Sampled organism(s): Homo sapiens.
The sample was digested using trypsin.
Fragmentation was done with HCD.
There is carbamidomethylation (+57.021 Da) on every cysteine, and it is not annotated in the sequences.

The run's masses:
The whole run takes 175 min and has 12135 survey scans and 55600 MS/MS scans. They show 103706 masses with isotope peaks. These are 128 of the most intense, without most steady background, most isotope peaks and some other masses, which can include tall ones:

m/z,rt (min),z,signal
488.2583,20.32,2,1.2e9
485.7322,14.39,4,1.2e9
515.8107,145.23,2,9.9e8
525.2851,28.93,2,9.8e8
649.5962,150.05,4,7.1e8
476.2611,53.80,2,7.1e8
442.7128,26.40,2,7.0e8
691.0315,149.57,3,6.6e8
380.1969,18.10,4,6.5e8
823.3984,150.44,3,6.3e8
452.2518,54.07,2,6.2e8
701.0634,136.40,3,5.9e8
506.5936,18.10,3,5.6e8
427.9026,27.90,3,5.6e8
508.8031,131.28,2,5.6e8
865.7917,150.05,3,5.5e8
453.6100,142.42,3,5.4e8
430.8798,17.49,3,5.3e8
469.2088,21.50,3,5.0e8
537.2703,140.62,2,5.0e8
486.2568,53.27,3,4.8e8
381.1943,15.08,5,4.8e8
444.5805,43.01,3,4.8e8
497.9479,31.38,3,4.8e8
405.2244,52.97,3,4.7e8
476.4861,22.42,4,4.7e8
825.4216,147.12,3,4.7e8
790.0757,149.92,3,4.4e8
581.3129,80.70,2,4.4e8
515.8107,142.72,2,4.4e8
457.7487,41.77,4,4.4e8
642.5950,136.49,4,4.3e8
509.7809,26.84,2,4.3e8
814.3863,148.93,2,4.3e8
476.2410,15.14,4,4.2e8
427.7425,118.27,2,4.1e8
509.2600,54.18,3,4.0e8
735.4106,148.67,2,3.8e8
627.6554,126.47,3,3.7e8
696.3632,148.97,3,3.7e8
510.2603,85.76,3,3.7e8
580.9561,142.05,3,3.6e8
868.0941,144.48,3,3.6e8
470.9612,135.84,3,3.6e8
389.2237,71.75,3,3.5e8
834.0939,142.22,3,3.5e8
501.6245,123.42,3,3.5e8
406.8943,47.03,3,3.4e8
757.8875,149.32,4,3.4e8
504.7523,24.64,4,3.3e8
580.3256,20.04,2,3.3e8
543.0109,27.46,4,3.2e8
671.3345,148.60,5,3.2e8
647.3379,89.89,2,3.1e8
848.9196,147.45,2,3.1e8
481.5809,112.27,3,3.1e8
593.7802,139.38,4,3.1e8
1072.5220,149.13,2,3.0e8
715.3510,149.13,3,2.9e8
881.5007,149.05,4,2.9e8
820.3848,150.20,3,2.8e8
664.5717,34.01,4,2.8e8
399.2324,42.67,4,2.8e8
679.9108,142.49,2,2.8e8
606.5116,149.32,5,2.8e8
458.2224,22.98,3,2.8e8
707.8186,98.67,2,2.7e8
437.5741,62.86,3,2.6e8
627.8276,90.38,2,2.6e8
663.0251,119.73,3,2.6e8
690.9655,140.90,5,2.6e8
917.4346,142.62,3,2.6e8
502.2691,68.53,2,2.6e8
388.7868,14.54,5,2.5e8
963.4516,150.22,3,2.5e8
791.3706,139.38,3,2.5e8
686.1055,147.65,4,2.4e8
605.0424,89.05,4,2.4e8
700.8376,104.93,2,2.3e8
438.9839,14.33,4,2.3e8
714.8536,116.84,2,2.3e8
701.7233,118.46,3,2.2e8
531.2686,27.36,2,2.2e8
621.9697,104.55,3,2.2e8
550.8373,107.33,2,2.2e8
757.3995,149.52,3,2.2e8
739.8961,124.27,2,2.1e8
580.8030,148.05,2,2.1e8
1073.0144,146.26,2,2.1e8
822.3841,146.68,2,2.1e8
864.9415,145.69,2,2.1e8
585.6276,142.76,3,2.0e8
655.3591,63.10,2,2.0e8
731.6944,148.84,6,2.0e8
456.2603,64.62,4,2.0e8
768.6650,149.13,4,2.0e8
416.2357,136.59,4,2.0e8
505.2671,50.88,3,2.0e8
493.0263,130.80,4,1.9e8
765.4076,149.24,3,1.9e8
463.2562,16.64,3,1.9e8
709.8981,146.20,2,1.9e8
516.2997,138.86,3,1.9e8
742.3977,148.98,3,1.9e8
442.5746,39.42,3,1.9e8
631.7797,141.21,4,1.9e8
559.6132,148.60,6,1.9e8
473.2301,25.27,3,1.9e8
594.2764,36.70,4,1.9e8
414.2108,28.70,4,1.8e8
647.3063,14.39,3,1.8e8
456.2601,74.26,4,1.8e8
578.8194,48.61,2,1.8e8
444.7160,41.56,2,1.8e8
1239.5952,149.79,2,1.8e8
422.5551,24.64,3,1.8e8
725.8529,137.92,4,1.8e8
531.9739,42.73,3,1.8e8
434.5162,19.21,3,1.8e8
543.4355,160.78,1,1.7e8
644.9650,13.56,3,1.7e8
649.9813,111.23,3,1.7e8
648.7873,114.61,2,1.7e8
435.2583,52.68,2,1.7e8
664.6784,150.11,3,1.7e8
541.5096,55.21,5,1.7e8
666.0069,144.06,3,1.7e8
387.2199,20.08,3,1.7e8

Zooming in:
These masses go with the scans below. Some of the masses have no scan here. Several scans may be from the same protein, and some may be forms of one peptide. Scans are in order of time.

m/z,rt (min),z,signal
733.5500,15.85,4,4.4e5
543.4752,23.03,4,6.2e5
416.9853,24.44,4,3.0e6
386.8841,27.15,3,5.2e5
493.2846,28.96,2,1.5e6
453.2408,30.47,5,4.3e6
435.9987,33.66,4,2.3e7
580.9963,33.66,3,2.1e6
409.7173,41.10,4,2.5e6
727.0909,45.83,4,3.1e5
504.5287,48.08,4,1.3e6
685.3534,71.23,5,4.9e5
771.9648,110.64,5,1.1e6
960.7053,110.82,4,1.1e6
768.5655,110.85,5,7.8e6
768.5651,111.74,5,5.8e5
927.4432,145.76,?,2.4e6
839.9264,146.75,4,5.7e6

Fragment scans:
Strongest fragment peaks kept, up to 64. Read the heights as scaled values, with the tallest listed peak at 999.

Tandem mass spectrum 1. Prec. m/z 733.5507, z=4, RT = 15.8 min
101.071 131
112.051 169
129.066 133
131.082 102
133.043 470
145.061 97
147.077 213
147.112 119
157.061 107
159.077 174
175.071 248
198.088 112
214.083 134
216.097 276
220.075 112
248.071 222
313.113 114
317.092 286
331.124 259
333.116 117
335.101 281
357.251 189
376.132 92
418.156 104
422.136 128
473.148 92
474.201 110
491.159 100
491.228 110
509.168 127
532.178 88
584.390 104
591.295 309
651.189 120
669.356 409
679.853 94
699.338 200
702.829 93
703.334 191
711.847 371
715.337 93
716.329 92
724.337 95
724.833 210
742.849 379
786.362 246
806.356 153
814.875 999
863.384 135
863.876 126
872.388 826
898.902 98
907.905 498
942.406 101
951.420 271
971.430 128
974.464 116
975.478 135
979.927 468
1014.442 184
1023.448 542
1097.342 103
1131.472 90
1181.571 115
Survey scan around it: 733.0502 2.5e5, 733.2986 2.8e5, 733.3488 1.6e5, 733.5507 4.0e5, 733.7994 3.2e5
Peptide candidates:
- SSCSSCSQSGSADGSSTN[Deamidated]GCNHERAPLK isolated at M+2	0.90
From: Small G protein signaling modulator 1 (SGSM1, Q2NKQ1)
Assigned peaks:
101.071 131 Q immonium
112.051 169 ?
129.066 133 ?
131.082 102 SA-28 internal
133.043 470 C(cam) immonium
145.061 97 SG internal
147.077 213 a2
147.112 119 y1
157.061 107 b2-18
159.077 174 SA internal
175.071 248 b2
198.088 112 SQ-18 internal
214.083 134 ?
216.097 276 SQ internal
220.075 112 SC-28 internal
248.071 222 SC internal
313.113 114 ?
317.092 286 b3-18
331.124 259 GSAD internal
333.116 117 ?
335.101 281 b3
357.251 189 y3
376.132 92 ?
418.156 104 ?
422.136 128 b4
473.148 92 ?
474.201 110 ?
491.159 100 b5-18
491.228 110 ?
509.168 127 b5
532.178 88 ?
584.390 104 y5
591.295 309 y10^2+
651.189 120 b6-18
669.356 409 ?
679.853 94 ?
699.338 200 y12^2+
702.829 93 ?
703.334 191 ?
711.847 371 ?
715.337 93 ?
716.329 92 ?
724.337 95 ?
724.833 210 ?
742.849 379 y13^2+
786.362 246 y14^2+
806.356 153 y15-17^2+
814.875 999 y15^2+
863.384 135 y16-18^2+
863.876 126 y16-17^2+
872.388 826 y16^2+
898.902 98 y17-18^2+
907.905 498 y17^2+
942.406 101 y18-18^2+
951.420 271 y18^2+
971.430 128 y19-17^2+
974.464 116 ?
975.478 135 ?
979.927 468 y19^2+
1014.442 184 y20-18^2+
1023.448 542 y20^2+
1097.342 103 ?
1131.472 90 ?
1181.571 115 y10

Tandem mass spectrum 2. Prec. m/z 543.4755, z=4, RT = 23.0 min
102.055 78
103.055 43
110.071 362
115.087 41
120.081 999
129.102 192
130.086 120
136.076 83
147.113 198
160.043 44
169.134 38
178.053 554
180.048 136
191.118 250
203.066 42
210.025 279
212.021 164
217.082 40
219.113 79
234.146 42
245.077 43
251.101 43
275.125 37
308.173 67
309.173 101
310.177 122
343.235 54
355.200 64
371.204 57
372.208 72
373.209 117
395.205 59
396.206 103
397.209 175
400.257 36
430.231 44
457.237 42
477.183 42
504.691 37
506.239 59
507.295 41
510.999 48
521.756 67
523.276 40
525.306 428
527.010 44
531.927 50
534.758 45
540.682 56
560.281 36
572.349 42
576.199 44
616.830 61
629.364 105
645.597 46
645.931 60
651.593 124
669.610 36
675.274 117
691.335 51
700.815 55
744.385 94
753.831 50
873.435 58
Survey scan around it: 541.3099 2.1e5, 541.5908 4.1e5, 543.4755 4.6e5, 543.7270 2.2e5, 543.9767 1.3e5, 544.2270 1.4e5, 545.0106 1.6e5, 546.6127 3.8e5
Peptide candidates:
- FASDDEHDEHDEN[Deamidated]GATGPVK	0.98
From: Lupus La protein (SSB, P05455)
Assigned peaks:
102.055 78 E immonium
103.055 43 ?
110.071 362 H immonium
115.087 41 ?
120.081 999 F immonium
129.102 192 y1-18
130.086 120 y1-17
136.076 83 ?
147.113 198 y1
160.043 44 ?
169.134 38 ?
178.053 554 ?
180.048 136 ?
191.118 250 a2
203.066 42 ?
210.025 279 ?
212.021 164 ?
217.082 40 ?
219.113 79 b2
234.146 42 ?
245.077 43 ?
251.101 43 ?
275.125 37 ?
308.173 67 ?
309.173 101 ?
310.177 122 ?
343.235 54 y3
355.200 64 TGPV internal
371.204 57 ?
372.208 72 ?
373.209 117 ?
395.205 59 ?
396.206 103 ?
397.209 175 ?
400.257 36 y4
430.231 44 ?
457.237 42 ?
477.183 42 ?
504.691 37 ?
506.239 59 ?
507.295 41 ?
510.999 48 ?
521.756 67 ?
523.276 40 ?
525.306 428 ?
527.010 44 ?
531.927 50 ?
534.758 45 ?
540.682 56 ?
560.281 36 ?
572.349 42 y6
576.199 44 ?
616.830 61 ?
629.364 105 y7
645.597 46 ?
645.931 60 ?
651.593 124 y18^3+
669.610 36 ?
675.274 117 y19^3+
691.335 51 ?
700.815 55 ?
744.385 94 y8
753.831 50 y14^2+
873.435 58 y9

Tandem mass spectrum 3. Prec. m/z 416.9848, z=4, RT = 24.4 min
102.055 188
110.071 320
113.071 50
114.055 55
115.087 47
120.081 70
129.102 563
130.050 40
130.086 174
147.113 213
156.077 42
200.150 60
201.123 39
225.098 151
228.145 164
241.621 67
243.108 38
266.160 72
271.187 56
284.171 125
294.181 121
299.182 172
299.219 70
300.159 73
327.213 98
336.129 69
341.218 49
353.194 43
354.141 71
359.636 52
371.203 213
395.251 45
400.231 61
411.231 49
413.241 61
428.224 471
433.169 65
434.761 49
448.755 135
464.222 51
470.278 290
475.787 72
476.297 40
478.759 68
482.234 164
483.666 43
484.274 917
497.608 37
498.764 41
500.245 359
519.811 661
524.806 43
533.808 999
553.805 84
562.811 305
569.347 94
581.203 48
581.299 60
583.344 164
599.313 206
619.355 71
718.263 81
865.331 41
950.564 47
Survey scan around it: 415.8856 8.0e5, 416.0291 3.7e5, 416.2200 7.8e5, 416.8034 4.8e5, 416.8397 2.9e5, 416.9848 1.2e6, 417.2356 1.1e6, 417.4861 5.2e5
Peptide candidates:
- RAAELGARAAVVESHK	0.99
From: Glutathione reductase, mitochondrial (GSR, P00390)
Assigned peaks:
102.055 188 E immonium
110.071 320 H immonium
113.071 50 ?
114.055 55 ?
115.087 47 ?
120.081 70 ?
129.102 563 y1-18
130.050 40 ?
130.086 174 y1-17
147.113 213 y1
156.077 42 ?
200.150 60 a2
201.123 39 ?
225.098 151 SH internal
228.145 164 b2
241.621 67 y4-18^2+
243.108 38 ?
266.160 72 y2-18
271.187 56 a3
284.171 125 y2
294.181 121 ?
299.182 172 b3
299.219 70 ?
300.159 73 y5^2+
327.213 98 ?
336.129 69 ESH-18 internal
341.218 49 AAVV internal
353.194 43 y3-18
354.141 71 ESH internal
359.636 52 ?
371.203 213 y3
395.251 45 ?
400.231 61 a4
411.231 49 ?
413.241 61 b8^2+
428.224 471 b4
433.169 65 ?
434.761 49 ?
448.755 135 b9^2+
464.222 51 ?
470.278 290 ?
475.787 72 ?
476.297 40 ?
478.759 68 ?
482.234 164 y4-18
483.666 43 ?
484.274 917 b10^2+
497.608 37 ?
498.764 41 ?
500.245 359 y4
519.811 661 ?
524.806 43 b11-18^2+
533.808 999 b11^2+
553.805 84 y11-18^2+
562.811 305 y11^2+
569.347 94 ?
581.203 48 ?
581.299 60 b6-17
583.344 164 b12^2+
599.313 206 y5
619.355 71 y12^2+
718.263 81 ?
865.331 41 ?
950.564 47 ?

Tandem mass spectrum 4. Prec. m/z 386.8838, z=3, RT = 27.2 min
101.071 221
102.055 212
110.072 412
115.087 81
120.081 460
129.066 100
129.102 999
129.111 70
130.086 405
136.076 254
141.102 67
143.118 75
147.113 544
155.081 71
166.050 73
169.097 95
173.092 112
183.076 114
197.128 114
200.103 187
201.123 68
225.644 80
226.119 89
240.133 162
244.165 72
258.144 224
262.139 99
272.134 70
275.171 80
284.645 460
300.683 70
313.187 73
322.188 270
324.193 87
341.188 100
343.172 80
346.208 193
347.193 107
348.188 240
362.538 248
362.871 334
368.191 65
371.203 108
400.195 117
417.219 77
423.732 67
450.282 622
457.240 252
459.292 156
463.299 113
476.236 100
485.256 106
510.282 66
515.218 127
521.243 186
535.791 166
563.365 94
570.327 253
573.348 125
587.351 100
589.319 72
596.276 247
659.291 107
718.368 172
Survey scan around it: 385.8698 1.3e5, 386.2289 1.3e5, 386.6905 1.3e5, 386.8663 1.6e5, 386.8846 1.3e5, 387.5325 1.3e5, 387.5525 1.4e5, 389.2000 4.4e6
Peptide candidates:
- AQLKEIEAEK	0.99
From: Golgin subfamily B member 1 (GOLGB1, Q14789)
Assigned peaks:
101.071 221 Q immonium
102.055 212 E immonium
110.072 412 ?
115.087 81 ?
120.081 460 ?
129.066 100 ?
129.102 999 y1-18
129.111 70 ?
130.086 405 y1-17
136.076 254 ?
141.102 67 ?
143.118 75 ?
147.113 544 y1
155.081 71 ?
166.050 73 ?
169.097 95 ?
173.092 112 ?
183.076 114 b2-17
197.128 114 ?
200.103 187 b2
201.123 68 ?
225.644 80 ?
226.119 89 ?
240.133 162 ?
244.165 72 ?
258.144 224 y2-18
262.139 99 ?
272.134 70 ?
275.171 80 ?
284.645 460 ?
300.683 70 ?
313.187 73 b3
322.188 270 ?
324.193 87 ?
341.188 100 ?
343.172 80 ?
346.208 193 ?
347.193 107 y3
348.188 240 ?
362.538 248 ?
362.871 334 ?
368.191 65 ?
371.203 108 ?
400.195 117 ?
417.219 77 ?
423.732 67 y7^2+
450.282 622 ?
457.240 252 ?
459.292 156 ?
463.299 113 ?
476.236 100 y4
485.256 106 ?
510.282 66 ?
515.218 127 ?
521.243 186 ?
535.791 166 y9-17^2+
563.365 94 ?
570.327 253 b5
573.348 125 ?
587.351 100 ?
589.319 72 y5
596.276 247 ?
659.291 107 ?
718.368 172 y6
Probable second peptide in the scan: KEQALQLAQK, charge 3, m/z 386.23; its peaks: y2 275.171, y3 346.208, b4 457.240, y4 459.292, y5 587.351

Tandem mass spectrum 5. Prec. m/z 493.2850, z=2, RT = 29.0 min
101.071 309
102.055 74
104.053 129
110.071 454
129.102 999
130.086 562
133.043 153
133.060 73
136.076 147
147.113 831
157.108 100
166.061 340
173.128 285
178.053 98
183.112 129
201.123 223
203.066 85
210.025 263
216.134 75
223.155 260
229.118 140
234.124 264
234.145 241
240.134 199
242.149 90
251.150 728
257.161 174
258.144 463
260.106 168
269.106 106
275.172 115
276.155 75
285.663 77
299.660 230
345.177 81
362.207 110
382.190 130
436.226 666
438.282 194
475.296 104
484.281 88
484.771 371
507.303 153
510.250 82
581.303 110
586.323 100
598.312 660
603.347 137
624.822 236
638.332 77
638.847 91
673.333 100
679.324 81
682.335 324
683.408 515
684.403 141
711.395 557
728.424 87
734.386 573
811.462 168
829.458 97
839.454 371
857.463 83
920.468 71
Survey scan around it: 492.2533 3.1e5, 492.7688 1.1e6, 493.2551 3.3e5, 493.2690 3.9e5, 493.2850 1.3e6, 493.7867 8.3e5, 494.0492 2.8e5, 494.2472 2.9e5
Peptide candidates:
- RPALCIQK	0.99
From: Small G protein signaling modulator 1 (SGSM1, Q2NKQ1)
Assigned peaks:
101.071 309 Q immonium
102.055 74 ?
104.053 129 ?
110.071 454 ?
129.102 999 y1-18
130.086 562 y1-17
133.043 153 C(cam) immonium
133.060 73 ?
136.076 147 ?
147.113 831 y1
157.108 100 ?
166.061 340 ?
173.128 285 ?
178.053 98 ?
183.112 129 ?
201.123 223 ?
203.066 85 ?
210.025 263 ?
216.134 75 ?
223.155 260 ?
229.118 140 ?
234.124 264 ?
234.145 241 ?
240.134 199 ?
242.149 90 ?
251.150 728 ?
257.161 174 y2-18
258.144 463 y2-17
260.106 168 ?
269.106 106 ?
275.172 115 y2
276.155 75 ?
285.663 77 ?
299.660 230 b5^2+
345.177 81 ?
362.207 110 ?
382.190 130 ?
436.226 666 ?
438.282 194 b4
475.296 104 ?
484.281 88 precursor-18^2+
484.771 371 precursor-17^2+
507.303 153 ?
510.250 82 ?
581.303 110 ?
586.323 100 ?
598.312 660 b5
603.347 137 ?
624.822 236 ?
638.332 77 ?
638.847 91 ?
673.333 100 ?
679.324 81 ?
682.335 324 ?
683.408 515 ?
684.403 141 ?
711.395 557 b6
728.424 87 ?
734.386 573 ?
811.462 168 a7
829.458 97 y7
839.454 371 b7
857.463 83 ?
920.468 71 ?

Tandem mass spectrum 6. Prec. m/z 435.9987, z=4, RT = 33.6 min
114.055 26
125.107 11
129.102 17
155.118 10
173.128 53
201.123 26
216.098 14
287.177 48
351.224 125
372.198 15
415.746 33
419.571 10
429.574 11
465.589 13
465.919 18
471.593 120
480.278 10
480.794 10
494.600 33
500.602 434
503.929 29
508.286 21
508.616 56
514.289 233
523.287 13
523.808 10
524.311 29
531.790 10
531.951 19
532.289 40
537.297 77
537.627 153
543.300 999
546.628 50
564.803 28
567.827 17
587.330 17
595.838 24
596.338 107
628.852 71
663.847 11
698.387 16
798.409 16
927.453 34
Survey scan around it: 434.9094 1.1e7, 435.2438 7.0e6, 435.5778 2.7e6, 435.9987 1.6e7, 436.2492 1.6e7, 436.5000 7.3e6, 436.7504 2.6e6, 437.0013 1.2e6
Peptide candidates:
- LSQRPTVEELRERK	0.90
From: Phosphatase and actin regulator 1 (PHACTR1, Q9C0D0)
Assigned peaks:
114.055 26 ?
125.107 11 ?
129.102 17 y1-18
155.118 10 ?
173.128 53 a2
201.123 26 b2
216.098 14 SQ internal
287.177 48 ?
351.224 125 y5^2+
372.198 15 SQR internal
415.746 33 y6^2+
419.571 10 y10^3+
429.574 11 ?
465.589 13 ?
465.919 18 ?
471.593 120 ?
480.278 10 ?
480.794 10 ?
494.600 33 ?
500.602 434 ?
503.929 29 ?
508.286 21 ?
508.616 56 ?
514.289 233 y12^3+
523.287 13 ?
523.808 10 ?
524.311 29 ?
531.790 10 ?
531.951 19 ?
532.289 40 b13^3+
537.297 77 ?
537.627 153 ?
543.300 999 y13^3+
546.628 50 ?
564.803 28 ?
567.827 17 ?
587.330 17 ?
595.838 24 ?
596.338 107 ?
628.852 71 y10^2+
663.847 11 ?
698.387 16 y11-17^2+
798.409 16 ?
927.453 34 ?

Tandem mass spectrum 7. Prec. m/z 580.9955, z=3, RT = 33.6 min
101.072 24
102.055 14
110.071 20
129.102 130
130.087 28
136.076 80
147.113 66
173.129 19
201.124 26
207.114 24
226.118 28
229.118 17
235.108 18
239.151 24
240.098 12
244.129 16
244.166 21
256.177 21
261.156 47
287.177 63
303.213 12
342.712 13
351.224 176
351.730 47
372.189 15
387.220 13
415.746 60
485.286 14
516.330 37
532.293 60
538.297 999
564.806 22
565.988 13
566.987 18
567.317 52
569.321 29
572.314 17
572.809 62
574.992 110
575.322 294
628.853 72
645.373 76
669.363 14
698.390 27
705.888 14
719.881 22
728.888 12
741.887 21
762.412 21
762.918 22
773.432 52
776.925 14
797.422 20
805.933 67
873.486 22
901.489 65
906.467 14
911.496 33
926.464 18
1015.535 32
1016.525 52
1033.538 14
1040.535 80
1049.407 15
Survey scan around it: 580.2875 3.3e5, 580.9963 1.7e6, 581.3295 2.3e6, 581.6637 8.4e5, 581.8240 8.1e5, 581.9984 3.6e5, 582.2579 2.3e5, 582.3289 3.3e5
Same neutral mass as scan 6, at another charge and at about the same time. Shared peaks include that scan's b2, y5^2+, y6^2+ and y10^2+.
Peptide candidates:
- LSQRPTVEELRERK	0.90
From: Phosphatase and actin regulator 1 (PHACTR1, Q9C0D0)
Assigned peaks:
101.072 24 Q immonium
102.055 14 E immonium
110.071 20 ?
129.102 130 y1-18
130.087 28 y1-17
136.076 80 ?
147.113 66 y1
173.129 19 a2
201.124 26 b2
207.114 24 ?
226.118 28 ?
229.118 17 ?
235.108 18 ?
239.151 24 ?
240.098 12 ?
244.129 16 ?
244.166 21 ?
256.177 21 ?
261.156 47 ?
287.177 63 ?
303.213 12 y2
342.712 13 y5-17^2+
351.224 176 y5^2+
351.730 47 ?
372.189 15 ?
387.220 13 ?
415.746 60 y6^2+
485.286 14 b4
516.330 37 ?
532.293 60 ?
538.297 999 ?
564.806 22 ?
565.988 13 ?
566.987 18 ?
567.317 52 ?
569.321 29 ?
572.314 17 ?
572.809 62 ?
574.992 110 precursor-18^3+
575.322 294 precursor-17^3+
628.853 72 y10^2+
645.373 76 ?
669.363 14 ?
698.390 27 y11-17^2+
705.888 14 ?
719.881 22 b12^2+
728.888 12 ?
741.887 21 ?
762.412 21 y12-17^2+
762.918 22 y12-17^2+ isotope
773.432 52 ?
776.925 14 ?
797.422 20 ?
805.933 67 y13-17^2+
873.486 22 ?
901.489 65 ?
906.467 14 ?
911.496 33 b8
926.464 18 ?
1015.535 32 ?
1016.525 52 ?
1033.538 14 ?
1040.535 80 b9
1049.407 15 ?

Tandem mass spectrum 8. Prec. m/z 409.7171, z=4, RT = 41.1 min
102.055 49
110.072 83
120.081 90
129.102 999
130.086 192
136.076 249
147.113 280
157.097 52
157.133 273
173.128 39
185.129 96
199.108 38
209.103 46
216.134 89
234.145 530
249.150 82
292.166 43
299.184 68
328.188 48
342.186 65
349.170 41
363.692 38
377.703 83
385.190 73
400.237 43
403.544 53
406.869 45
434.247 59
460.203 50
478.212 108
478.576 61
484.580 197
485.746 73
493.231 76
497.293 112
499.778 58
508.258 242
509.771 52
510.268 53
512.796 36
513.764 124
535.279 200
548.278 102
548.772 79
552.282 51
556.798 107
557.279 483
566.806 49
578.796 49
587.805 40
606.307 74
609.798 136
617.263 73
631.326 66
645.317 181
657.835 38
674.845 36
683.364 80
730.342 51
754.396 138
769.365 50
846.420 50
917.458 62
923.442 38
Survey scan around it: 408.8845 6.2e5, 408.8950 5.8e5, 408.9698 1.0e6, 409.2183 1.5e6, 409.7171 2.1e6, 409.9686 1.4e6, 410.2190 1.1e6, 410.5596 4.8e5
Peptide candidates:
- LAHRLFEYKEDSK	0.99
From: Glutathione reductase, mitochondrial (GSR, P00390)
Assigned peaks:
102.055 49 E immonium
110.072 83 H immonium
120.081 90 F immonium
129.102 999 y1-18
130.086 192 y1-17
136.076 249 Y immonium
147.113 280 y1
157.097 52 ?
157.133 273 a2
173.128 39 ?
185.129 96 b2
199.108 38 ?
209.103 46 ?
216.134 89 y2-18
234.145 530 y2
249.150 82 ?
292.166 43 ?
299.184 68 ?
328.188 48 ?
342.186 65 ?
349.170 41 y3
363.692 38 ?
377.703 83 ?
385.190 73 y6^2+
400.237 43 ?
403.544 53 ?
406.869 45 ?
434.247 59 b7^2+
460.203 50 y4-18
478.212 108 y4
478.576 61 ?
484.580 197 y11^3+
485.746 73 ?
493.231 76 ?
497.293 112 ?
499.778 58 ?
508.258 242 y12^3+
509.771 52 ?
510.268 53 ?
512.796 36 ?
513.764 124 ?
535.279 200 ?
548.278 102 ?
548.772 79 ?
552.282 51 ?
556.798 107 ?
557.279 483 ?
566.806 49 ?
578.796 49 ?
587.805 40 ?
606.307 74 y5
609.798 136 ?
617.263 73 ?
631.326 66 ?
645.317 181 ?
657.835 38 y10^2+
674.845 36 ?
683.364 80 ?
730.342 51 ?
754.396 138 ?
769.365 50 y6
846.420 50 ?
917.458 62 ?
923.442 38 ?

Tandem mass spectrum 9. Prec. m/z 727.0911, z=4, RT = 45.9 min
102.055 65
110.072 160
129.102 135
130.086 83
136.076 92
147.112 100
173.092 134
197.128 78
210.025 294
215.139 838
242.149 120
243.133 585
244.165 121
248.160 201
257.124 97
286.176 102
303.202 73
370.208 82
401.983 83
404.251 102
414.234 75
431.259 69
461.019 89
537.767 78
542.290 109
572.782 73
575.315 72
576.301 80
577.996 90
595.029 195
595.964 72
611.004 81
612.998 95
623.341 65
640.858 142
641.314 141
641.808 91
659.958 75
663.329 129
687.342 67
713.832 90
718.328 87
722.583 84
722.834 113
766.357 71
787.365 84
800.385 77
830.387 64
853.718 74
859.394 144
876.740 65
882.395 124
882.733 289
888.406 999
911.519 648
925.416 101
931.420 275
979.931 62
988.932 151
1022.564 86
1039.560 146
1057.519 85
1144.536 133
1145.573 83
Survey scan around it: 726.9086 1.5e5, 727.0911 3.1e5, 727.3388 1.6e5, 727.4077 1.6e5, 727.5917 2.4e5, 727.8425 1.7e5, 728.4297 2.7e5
Peptide candidates:
- LESSEQRVPCSTSYHSSGLHSGDGVTK	0.99
From: Phosphatase and actin regulator 1 (PHACTR1, Q9C0D0)
Assigned peaks:
102.055 65 E immonium
110.072 160 H immonium
129.102 135 y1-18
130.086 83 y1-17
136.076 92 Y immonium
147.112 100 y1
173.092 134 ?
197.128 78 VP internal
210.025 294 ?
215.139 838 a2
242.149 120 ?
243.133 585 b2
244.165 121 ?
248.160 201 y2
257.124 97 ?
286.176 102 ?
303.202 73 ?
370.208 82 ?
401.983 83 ?
404.251 102 y4
414.234 75 ?
431.259 69 ?
461.019 89 ?
537.767 78 ?
542.290 109 ?
572.782 73 y12^2+
575.315 72 ?
576.301 80 y6
577.996 90 ?
595.029 195 ?
595.964 72 ?
611.004 81 ?
612.998 95 ?
623.341 65 ?
640.858 142 ?
641.314 141 y13^2+
641.808 91 ?
659.958 75 ?
663.329 129 y7
687.342 67 ?
713.832 90 y14-18^2+
718.328 87 ?
722.583 84 precursor-18^4+
722.834 113 y14^2+
766.357 71 y15^2+
787.365 84 y22^3+
800.385 77 y8
830.387 64 b7
853.718 74 b24^3+
859.394 144 y24^3+
876.740 65 ?
882.395 124 ?
882.733 289 ?
888.406 999 y25^3+
911.519 648 ?
925.416 101 ?
931.420 275 y26^3+
979.931 62 y19-18^2+
988.932 151 y19^2+
1022.564 86 ?
1039.560 146 ?
1057.519 85 y11
1144.536 133 ?
1145.573 83 ?
Probable second peptide in the scan: TALQQPEAIEKPK, charge 2, m/z 726.91; its peaks: b2 173.092, y2 244.165, b3 286.176, b4 414.234, b5 542.290, y8 911.519

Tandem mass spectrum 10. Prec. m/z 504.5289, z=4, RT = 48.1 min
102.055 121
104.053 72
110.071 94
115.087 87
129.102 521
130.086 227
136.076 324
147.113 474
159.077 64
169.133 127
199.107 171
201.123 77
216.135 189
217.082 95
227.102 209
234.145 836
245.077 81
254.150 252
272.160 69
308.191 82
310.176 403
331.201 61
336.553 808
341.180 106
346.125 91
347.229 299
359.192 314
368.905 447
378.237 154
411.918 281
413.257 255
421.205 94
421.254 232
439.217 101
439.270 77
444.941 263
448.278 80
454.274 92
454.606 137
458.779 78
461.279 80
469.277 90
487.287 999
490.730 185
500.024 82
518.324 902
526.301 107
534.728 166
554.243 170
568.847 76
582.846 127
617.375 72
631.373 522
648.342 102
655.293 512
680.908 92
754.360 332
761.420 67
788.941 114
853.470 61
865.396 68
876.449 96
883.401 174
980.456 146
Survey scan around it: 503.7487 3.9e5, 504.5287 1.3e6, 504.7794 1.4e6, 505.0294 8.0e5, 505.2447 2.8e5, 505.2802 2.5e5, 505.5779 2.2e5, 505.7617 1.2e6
Peptide candidates:
- IRRSPSKPLPEVTDEYK	0.99
From: Lupus La protein (SSB, P05455)
Assigned peaks:
102.055 121 E immonium
104.053 72 ?
110.071 94 ?
115.087 87 ?
129.102 521 y1-18
130.086 227 y1-17
136.076 324 Y immonium
147.113 474 y1
159.077 64 ?
169.133 127 ?
199.107 171 PE-28 internal
201.123 77 VT internal
216.135 189 SK internal
217.082 95 TD internal
227.102 209 PE internal
234.145 836 ?
245.077 81 DE internal
254.150 252 ?
272.160 69 ?
308.191 82 b8^3+
310.176 403 y2
331.201 61 ?
336.553 808 ?
341.180 106 ?
346.125 91 TDE internal
347.229 299 ?
359.192 314 ?
368.905 447 ?
378.237 154 b10^3+
411.918 281 ?
413.257 255 b7^2+
421.205 94 y3-18
421.254 232 b11^3+
439.217 101 y3
439.270 77 ?
444.941 263 ?
448.278 80 ?
454.274 92 b12^3+
454.606 137 b12^3+ isotope
458.779 78 ?
461.279 80 ?
469.277 90 ?
487.287 999 ?
490.730 185 y8^2+
500.024 82 precursor-18^4+
518.324 902 b9^2+
526.301 107 b14^3+
534.728 166 ?
554.243 170 y4
568.847 76 ?
582.846 127 ?
617.375 72 ?
631.373 522 b11^2+
648.342 102 ?
655.293 512 y5
680.908 92 b12^2+
754.360 332 y6
761.420 67 ?
788.941 114 b14^2+
853.470 61 b15^2+
865.396 68 y7-18
876.449 96 ?
883.401 174 y7
980.456 146 y8

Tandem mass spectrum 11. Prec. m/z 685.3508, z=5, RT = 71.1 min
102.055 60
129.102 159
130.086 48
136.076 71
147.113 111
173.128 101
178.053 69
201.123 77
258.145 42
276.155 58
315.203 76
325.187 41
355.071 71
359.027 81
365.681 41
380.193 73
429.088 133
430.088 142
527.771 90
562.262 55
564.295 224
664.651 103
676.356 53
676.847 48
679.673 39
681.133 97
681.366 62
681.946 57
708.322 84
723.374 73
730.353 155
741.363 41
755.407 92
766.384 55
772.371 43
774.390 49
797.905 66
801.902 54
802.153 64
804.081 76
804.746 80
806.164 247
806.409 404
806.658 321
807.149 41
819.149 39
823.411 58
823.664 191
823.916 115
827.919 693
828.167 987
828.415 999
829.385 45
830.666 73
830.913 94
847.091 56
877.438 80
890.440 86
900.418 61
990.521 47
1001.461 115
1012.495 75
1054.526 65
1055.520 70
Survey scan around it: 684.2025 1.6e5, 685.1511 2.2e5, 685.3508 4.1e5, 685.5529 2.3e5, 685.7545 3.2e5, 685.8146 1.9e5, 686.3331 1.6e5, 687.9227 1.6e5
Peptide candidates:
- LSQRPTAEELEQRNILKPRNEQEEQEEK isolated at M+1	0.75
- LSQRPTAEELEQRN[Deamidated]ILKPRNEQEEQEEK	0.10
Deamidation and a 13C precursor both add about 1 Da.
From: Phosphatase and actin regulator 1 (PHACTR1, Q9C0D0)
Assigned peaks for the first candidate:
102.055 60 E immonium
129.102 159 y1-18
130.086 48 y1-17
136.076 71 ?
147.113 111 y1
173.128 101 a2
178.053 69 ?
201.123 77 b2
258.145 42 y2-18
276.155 58 y2
315.203 76 ?
325.187 41 ?
355.071 71 ?
359.027 81 ?
365.681 41 ?
380.193 73 ?
429.088 133 ?
430.088 142 ?
527.771 90 ?
562.262 55 ?
564.295 224 ?
664.651 103 ?
676.356 53 ?
676.847 48 ?
679.673 39 ?
681.133 97 ?
681.366 62 ?
681.946 57 ?
708.322 84 y11^2+
723.374 73 y17^3+
730.353 155 ?
741.363 41 ?
755.407 92 ?
766.384 55 y18^3+
772.371 43 y12^2+
774.390 49 ?
797.905 66 ?
801.902 54 ?
802.153 64 ?
804.081 76 y19^3+
804.746 80 ?
806.164 247 ?
806.409 404 ?
806.658 321 ?
807.149 41 ?
819.149 39 ?
823.411 58 ?
823.664 191 ?
823.916 115 ?
827.919 693 ?
828.167 987 ?
828.415 999 ?
829.385 45 ?
830.666 73 ?
830.913 94 ?
847.091 56 y20^3+
877.438 80 ?
890.440 86 ?
900.418 61 ?
990.521 47 ?
1001.461 115 ?
1012.495 75 b9
1054.526 65 ?
1055.520 70 ?

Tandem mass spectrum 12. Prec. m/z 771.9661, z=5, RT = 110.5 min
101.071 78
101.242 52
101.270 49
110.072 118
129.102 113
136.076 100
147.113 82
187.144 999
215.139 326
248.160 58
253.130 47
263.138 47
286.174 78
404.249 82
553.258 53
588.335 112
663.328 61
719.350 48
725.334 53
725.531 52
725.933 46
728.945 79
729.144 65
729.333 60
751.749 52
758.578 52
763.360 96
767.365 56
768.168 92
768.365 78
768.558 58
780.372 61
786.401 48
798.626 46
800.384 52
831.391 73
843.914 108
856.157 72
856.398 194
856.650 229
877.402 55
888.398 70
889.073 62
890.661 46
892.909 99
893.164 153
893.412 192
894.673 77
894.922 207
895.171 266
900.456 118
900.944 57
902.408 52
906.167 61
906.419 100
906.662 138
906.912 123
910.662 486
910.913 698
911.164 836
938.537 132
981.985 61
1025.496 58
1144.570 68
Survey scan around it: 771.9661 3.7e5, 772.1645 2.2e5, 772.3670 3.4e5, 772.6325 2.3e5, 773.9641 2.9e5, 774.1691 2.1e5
Peptide candidates:
- TLAMTM[Oxidation]QRLESSEQRVPCSTSYHSSGLHSGDGVTK isolated at M+2	0.40
- TLAM[Oxidation]TMQRLESSEQRVPCSTSYHSSGLHSGDGVTK isolated at M+2	0.35
- TLAMTMQRLESSEQRVP[Oxidation]CSTSYHSSGLHSGDGVTK isolated at M+2	0.15
Same sequence; the site is what is uncertain.
From: Phosphatase and actin regulator 1 (PHACTR1, Q9C0D0)
Assigned peaks for the first candidate:
101.071 78 Q immonium
101.242 52 ?
101.270 49 ?
110.072 118 H immonium
129.102 113 y1-18
136.076 100 Y immonium
147.113 82 y1
187.144 999 a2
215.139 326 b2
248.160 58 y2
253.130 47 ?
263.138 47 ?
286.174 78 b3
404.249 82 y4
553.258 53 ?
588.335 112 ?
663.328 61 y7
719.350 48 ?
725.334 53 ?
725.531 52 ?
725.933 46 ?
728.945 79 ?
729.144 65 ?
729.333 60 ?
751.749 52 ?
758.578 52 ?
763.360 96 ?
767.365 56 ?
768.168 92 precursor-17^5+
768.365 78 precursor-17^5+ isotope
768.558 58 ?
780.372 61 ?
786.401 48 ?
798.626 46 ?
800.384 52 y8
831.391 73 ?
843.914 108 ?
856.157 72 ?
856.398 194 ?
856.650 229 ?
877.402 55 ?
888.398 70 y25^3+
889.073 62 ?
890.661 46 ?
892.909 99 ?
893.164 153 ?
893.412 192 ?
894.673 77 ?
894.922 207 ?
895.171 266 ?
900.456 118 ?
900.944 57 ?
902.408 52 ?
906.167 61 ?
906.419 100 ?
906.662 138 ?
906.912 123 ?
910.662 486 ?
910.913 698 ?
911.164 836 ?
938.537 132 ?
981.985 61 ?
1025.496 58 ?
1144.570 68 y12

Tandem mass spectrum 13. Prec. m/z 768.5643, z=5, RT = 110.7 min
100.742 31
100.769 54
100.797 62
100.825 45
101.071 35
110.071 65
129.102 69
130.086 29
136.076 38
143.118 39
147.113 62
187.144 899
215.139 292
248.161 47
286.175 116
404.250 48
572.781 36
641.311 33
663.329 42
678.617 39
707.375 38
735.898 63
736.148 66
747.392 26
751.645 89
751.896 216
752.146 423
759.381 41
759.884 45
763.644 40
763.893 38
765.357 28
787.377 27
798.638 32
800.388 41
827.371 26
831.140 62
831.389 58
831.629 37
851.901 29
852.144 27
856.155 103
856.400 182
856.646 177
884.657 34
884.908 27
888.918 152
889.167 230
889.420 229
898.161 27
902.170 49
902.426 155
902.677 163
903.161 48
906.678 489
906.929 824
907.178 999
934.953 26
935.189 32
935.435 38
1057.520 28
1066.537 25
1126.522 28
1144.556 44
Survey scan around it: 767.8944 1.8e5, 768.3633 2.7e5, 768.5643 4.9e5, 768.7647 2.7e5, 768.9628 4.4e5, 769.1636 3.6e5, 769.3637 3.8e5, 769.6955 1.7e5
Peptide candidates:
- TLAMTMQRLESSEQRVPCSTSYHSSGLHSGDGVTK isolated at M+1	0.85
From: Phosphatase and actin regulator 1 (PHACTR1, Q9C0D0)
Assigned peaks:
100.742 31 ?
100.769 54 ?
100.797 62 ?
100.825 45 ?
101.071 35 Q immonium
110.071 65 H immonium
129.102 69 y1-18
130.086 29 y1-17
136.076 38 Y immonium
143.118 39 ?
147.113 62 y1
187.144 899 a2
215.139 292 b2
248.161 47 y2
286.175 116 b3
404.250 48 y4
572.781 36 y12^2+
641.311 33 y13^2+
663.329 42 y7
678.617 39 ?
707.375 38 ?
735.898 63 ?
736.148 66 ?
747.392 26 ?
751.645 89 ?
751.896 216 ?
752.146 423 ?
759.381 41 ?
759.884 45 ?
763.644 40 ?
763.893 38 ?
765.357 28 ?
787.377 27 y22^3+
798.638 32 ?
800.388 41 y8
827.371 26 ?
831.140 62 ?
831.389 58 ?
831.629 37 ?
851.901 29 ?
852.144 27 ?
856.155 103 ?
856.400 182 ?
856.646 177 ?
884.657 34 ?
884.908 27 ?
888.918 152 ?
889.167 230 ?
889.420 229 ?
898.161 27 ?
902.170 49 ?
902.426 155 ?
902.677 163 ?
903.161 48 ?
906.678 489 ?
906.929 824 ?
907.178 999 ?
934.953 26 ?
935.189 32 ?
935.435 38 ?
1057.520 28 y11
1066.537 25 ?
1126.522 28 ?
1144.556 44 y12

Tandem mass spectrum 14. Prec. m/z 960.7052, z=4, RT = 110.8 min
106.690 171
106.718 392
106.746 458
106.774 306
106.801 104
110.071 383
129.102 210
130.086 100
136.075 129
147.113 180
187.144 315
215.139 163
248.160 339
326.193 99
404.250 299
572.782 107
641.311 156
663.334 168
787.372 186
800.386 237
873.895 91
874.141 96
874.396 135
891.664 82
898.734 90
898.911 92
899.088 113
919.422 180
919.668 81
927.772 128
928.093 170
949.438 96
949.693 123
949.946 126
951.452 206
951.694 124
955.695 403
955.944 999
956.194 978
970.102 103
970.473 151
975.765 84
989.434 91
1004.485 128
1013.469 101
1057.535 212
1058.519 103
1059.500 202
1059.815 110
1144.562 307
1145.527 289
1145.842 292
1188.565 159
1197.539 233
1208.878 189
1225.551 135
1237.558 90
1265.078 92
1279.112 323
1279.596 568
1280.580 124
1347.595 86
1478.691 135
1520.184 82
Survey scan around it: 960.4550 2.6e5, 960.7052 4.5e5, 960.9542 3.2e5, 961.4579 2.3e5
Peptide candidates:
- TLAMTMQRLESSEQRVPCSTSYHSSGLHSGDGVTK isolated at M+2	0.85
From: Phosphatase and actin regulator 1 (PHACTR1, Q9C0D0)
Assigned peaks:
106.690 171 ?
106.718 392 ?
106.746 458 ?
106.774 306 ?
106.801 104 ?
110.071 383 H immonium
129.102 210 y1-18
130.086 100 y1-17
136.075 129 Y immonium
147.113 180 y1
187.144 315 a2
215.139 163 b2
248.160 339 y2
326.193 99 ?
404.250 299 y4
572.782 107 y12^2+
641.311 156 y13^2+
663.334 168 y7
787.372 186 y22^3+
800.386 237 y8
873.895 91 ?
874.141 96 ?
874.396 135 ?
891.664 82 ?
898.734 90 ?
898.911 92 ?
899.088 113 ?
919.422 180 ?
919.668 81 ?
927.772 128 b24^3+
928.093 170 ?
949.438 96 ?
949.693 123 ?
949.946 126 ?
951.452 206 ?
951.694 124 ?
955.695 403 precursor-18^4+
955.944 999 precursor-17^4+
956.194 978 precursor-17^4+ isotope
970.102 103 ?
970.473 151 ?
975.765 84 b26^3+
989.434 91 ?
1004.485 128 ?
1013.469 101 b27^3+
1057.535 212 y11
1058.519 103 ?
1059.500 202 ?
1059.815 110 ?
1144.562 307 y12
1145.527 289 b31^3+
1145.842 292 ?
1188.565 159 b21-18^2+
1197.539 233 b33^3+
1208.878 189 ?
1225.551 135 ?
1237.558 90 ?
1265.078 92 ?
1279.112 323 b22^2+
1279.596 568 y24-18^2+
1280.580 124 ?
1347.595 86 ?
1478.691 135 b13
1520.184 82 ?

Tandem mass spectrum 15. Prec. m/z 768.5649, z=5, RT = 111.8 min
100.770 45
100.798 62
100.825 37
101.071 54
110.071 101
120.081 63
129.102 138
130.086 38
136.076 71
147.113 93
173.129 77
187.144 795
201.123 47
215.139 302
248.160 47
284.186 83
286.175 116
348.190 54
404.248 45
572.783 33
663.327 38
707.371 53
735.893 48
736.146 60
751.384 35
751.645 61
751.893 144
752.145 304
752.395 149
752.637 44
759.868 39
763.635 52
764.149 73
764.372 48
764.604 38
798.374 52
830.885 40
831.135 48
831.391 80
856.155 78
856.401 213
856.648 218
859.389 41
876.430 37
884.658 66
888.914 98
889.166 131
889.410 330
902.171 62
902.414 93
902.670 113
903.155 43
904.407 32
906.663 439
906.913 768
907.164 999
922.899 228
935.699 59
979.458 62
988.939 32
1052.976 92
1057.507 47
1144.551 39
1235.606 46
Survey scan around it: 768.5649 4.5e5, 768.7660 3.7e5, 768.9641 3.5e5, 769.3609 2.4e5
Peptide candidates:
- TLAMTMQRLESSEQRVPCSTSYHSSGLHSGDGVTK isolated at M+1	0.90
From: Phosphatase and actin regulator 1 (PHACTR1, Q9C0D0)
Assigned peaks:
100.770 45 ?
100.798 62 ?
100.825 37 ?
101.071 54 Q immonium
110.071 101 H immonium
120.081 63 ?
129.102 138 y1-18
130.086 38 y1-17
136.076 71 Y immonium
147.113 93 y1
173.129 77 ?
187.144 795 a2
201.123 47 ?
215.139 302 b2
248.160 47 y2
284.186 83 ?
286.175 116 b3
348.190 54 ?
404.248 45 y4
572.783 33 y12^2+
663.327 38 y7
707.371 53 ?
735.893 48 ?
736.146 60 ?
751.384 35 ?
751.645 61 ?
751.893 144 ?
752.145 304 ?
752.395 149 ?
752.637 44 ?
759.868 39 ?
763.635 52 ?
764.149 73 ?
764.372 48 ?
764.604 38 ?
798.374 52 ?
830.885 40 ?
831.135 48 ?
831.391 80 ?
856.155 78 ?
856.401 213 ?
856.648 218 ?
859.389 41 y24^3+
876.430 37 ?
884.658 66 ?
888.914 98 ?
889.166 131 ?
889.410 330 ?
902.171 62 ?
902.414 93 ?
902.670 113 ?
903.155 43 ?
904.407 32 ?
906.663 439 ?
906.913 768 ?
907.164 999 ?
922.899 228 ?
935.699 59 ?
979.458 62 ?
988.939 32 y19^2+
1052.976 92 ?
1057.507 47 y11
1144.551 39 y12
1235.606 46 ?

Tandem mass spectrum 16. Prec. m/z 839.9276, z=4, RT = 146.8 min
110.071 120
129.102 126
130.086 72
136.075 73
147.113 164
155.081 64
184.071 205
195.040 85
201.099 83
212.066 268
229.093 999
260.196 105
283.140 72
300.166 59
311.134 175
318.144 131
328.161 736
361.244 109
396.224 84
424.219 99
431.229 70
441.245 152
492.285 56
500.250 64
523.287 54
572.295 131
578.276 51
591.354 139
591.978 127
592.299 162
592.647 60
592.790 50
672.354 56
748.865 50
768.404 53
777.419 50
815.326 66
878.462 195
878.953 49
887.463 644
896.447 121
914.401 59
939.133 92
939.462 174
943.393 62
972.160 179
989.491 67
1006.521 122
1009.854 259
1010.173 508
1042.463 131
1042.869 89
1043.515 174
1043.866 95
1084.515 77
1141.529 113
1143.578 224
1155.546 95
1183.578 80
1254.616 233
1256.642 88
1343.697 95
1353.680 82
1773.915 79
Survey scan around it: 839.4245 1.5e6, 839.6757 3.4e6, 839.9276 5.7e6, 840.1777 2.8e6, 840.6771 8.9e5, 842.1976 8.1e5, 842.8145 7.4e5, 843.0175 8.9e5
Peptide candidates:
- NNVLVQPRDDMEAVPGYLSLHQTADVMTLK isolated at M+2	0.99
From: Small G protein signaling modulator 1 (SGSM1, Q2NKQ1)
Assigned peaks:
110.071 120 H immonium
129.102 126 y1-18
130.086 72 y1-17
136.075 73 Y immonium
147.113 164 y1
155.081 64 PG internal
184.071 205 ?
195.040 85 ?
201.099 83 a2
212.066 268 b2-17
229.093 999 b2
260.196 105 y2
283.140 72 ?
300.166 59 a3
311.134 175 b3-17
318.144 131 PGY internal
328.161 736 b3
361.244 109 y3
396.224 84 ?
424.219 99 b4-17
431.229 70 PGYL internal
441.245 152 b4
492.285 56 y4
500.250 64 ?
523.287 54 b5-17
572.295 131 y10^2+
578.276 51 ?
591.354 139 y5
591.978 127 y16^3+
592.299 162 ?
592.647 60 ?
592.790 50 ?
672.354 56 y12^2+
748.865 50 ?
768.404 53 ?
777.419 50 y7
815.326 66 ?
878.462 195 y8
878.953 49 y16-17^2+
887.463 644 y16^2+
896.447 121 y24^3+
914.401 59 ?
939.133 92 y25^3+
939.462 174 y25^3+ isotope
943.393 62 ?
972.160 179 y26^3+
989.491 67 y9-17
1006.521 122 y9
1009.854 259 y27^3+
1010.173 508 ?
1042.463 131 ?
1042.869 89 y28^3+
1043.515 174 ?
1043.866 95 ?
1084.515 77 ?
1141.529 113 ?
1143.578 224 y10
1155.546 95 ?
1183.578 80 ?
1254.616 233 ?
1256.642 88 ?
1343.697 95 y12
1353.680 82 ?
1773.915 79 y16

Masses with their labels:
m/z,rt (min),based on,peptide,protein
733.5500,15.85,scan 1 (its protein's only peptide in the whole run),SSCSSCSQSGSADGSSTN[Deamidated]GCNHERAPLK isolated at M+2,SGSM1 (rests on one peptide)
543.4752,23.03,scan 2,FASDDEHDEHDEN[Deamidated]GATGPVK,SSB
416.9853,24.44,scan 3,RAAELGARAAVVESHK,GSR
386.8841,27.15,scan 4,AQLKEIEAEK,GOLGB1
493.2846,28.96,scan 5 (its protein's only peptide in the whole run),RPALCIQK,SGSM1 (rests on one peptide)
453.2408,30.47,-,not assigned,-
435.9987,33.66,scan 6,LSQRPTVEELRERK,PHACTR1
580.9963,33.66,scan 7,LSQRPTVEELRERK,PHACTR1
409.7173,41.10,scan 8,LAHRLFEYKEDSK,GSR
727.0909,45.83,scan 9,LESSEQRVPCSTSYHSSGLHSGDGVTK,PHACTR1
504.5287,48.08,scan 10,IRRSPSKPLPEVTDEYK,SSB
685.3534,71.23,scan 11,LSQRPTAEELEQRNILKPRNEQEEQEEK isolated at M+1 (uncertain),PHACTR1
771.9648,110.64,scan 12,TLAMTM[Oxidation]QRLESSEQRVPCSTSYHSSGLHSGDGVTK isolated at M+2 (site uncertain),PHACTR1
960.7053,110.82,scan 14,TLAMTMQRLESSEQRVPCSTSYHSSGLHSGDGVTK isolated at M+2,PHACTR1
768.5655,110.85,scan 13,TLAMTMQRLESSEQRVPCSTSYHSSGLHSGDGVTK isolated at M+1,PHACTR1
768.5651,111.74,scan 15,TLAMTMQRLESSEQRVPCSTSYHSSGLHSGDGVTK isolated at M+1,PHACTR1
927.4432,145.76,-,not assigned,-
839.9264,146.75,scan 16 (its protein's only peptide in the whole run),NNVLVQPRDDMEAVPGYLSLHQTADVMTLK isolated at M+2,SGSM1 (rests on one peptide)

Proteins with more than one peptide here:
- Scans 1, 5 and 16: 3 peptides of Small G protein signaling modulator 1 (SGSM1, Q2NKQ1). These scans cover residues 219-226, 261-290 and 509-536 of its 1148 residues.
- Scans 2 and 10: 2 peptides of Lupus La protein (SSB, P05455). These scans cover residues 89-105 and 364-383 of its 408 residues.
- Scans 3 and 8: 2 peptides of Glutathione reductase, mitochondrial (GSR, P00390). These scans cover residues 82-97 and 393-405 of its 522 residues.
- Scans 6, 7, 9, 11, 12, 13, 14 and 15: 4 peptides of Phosphatase and actin regulator 1 (PHACTR1, Q9C0D0). These scans cover residues 319-353, 466-493 and 504-517 of its 580 residues.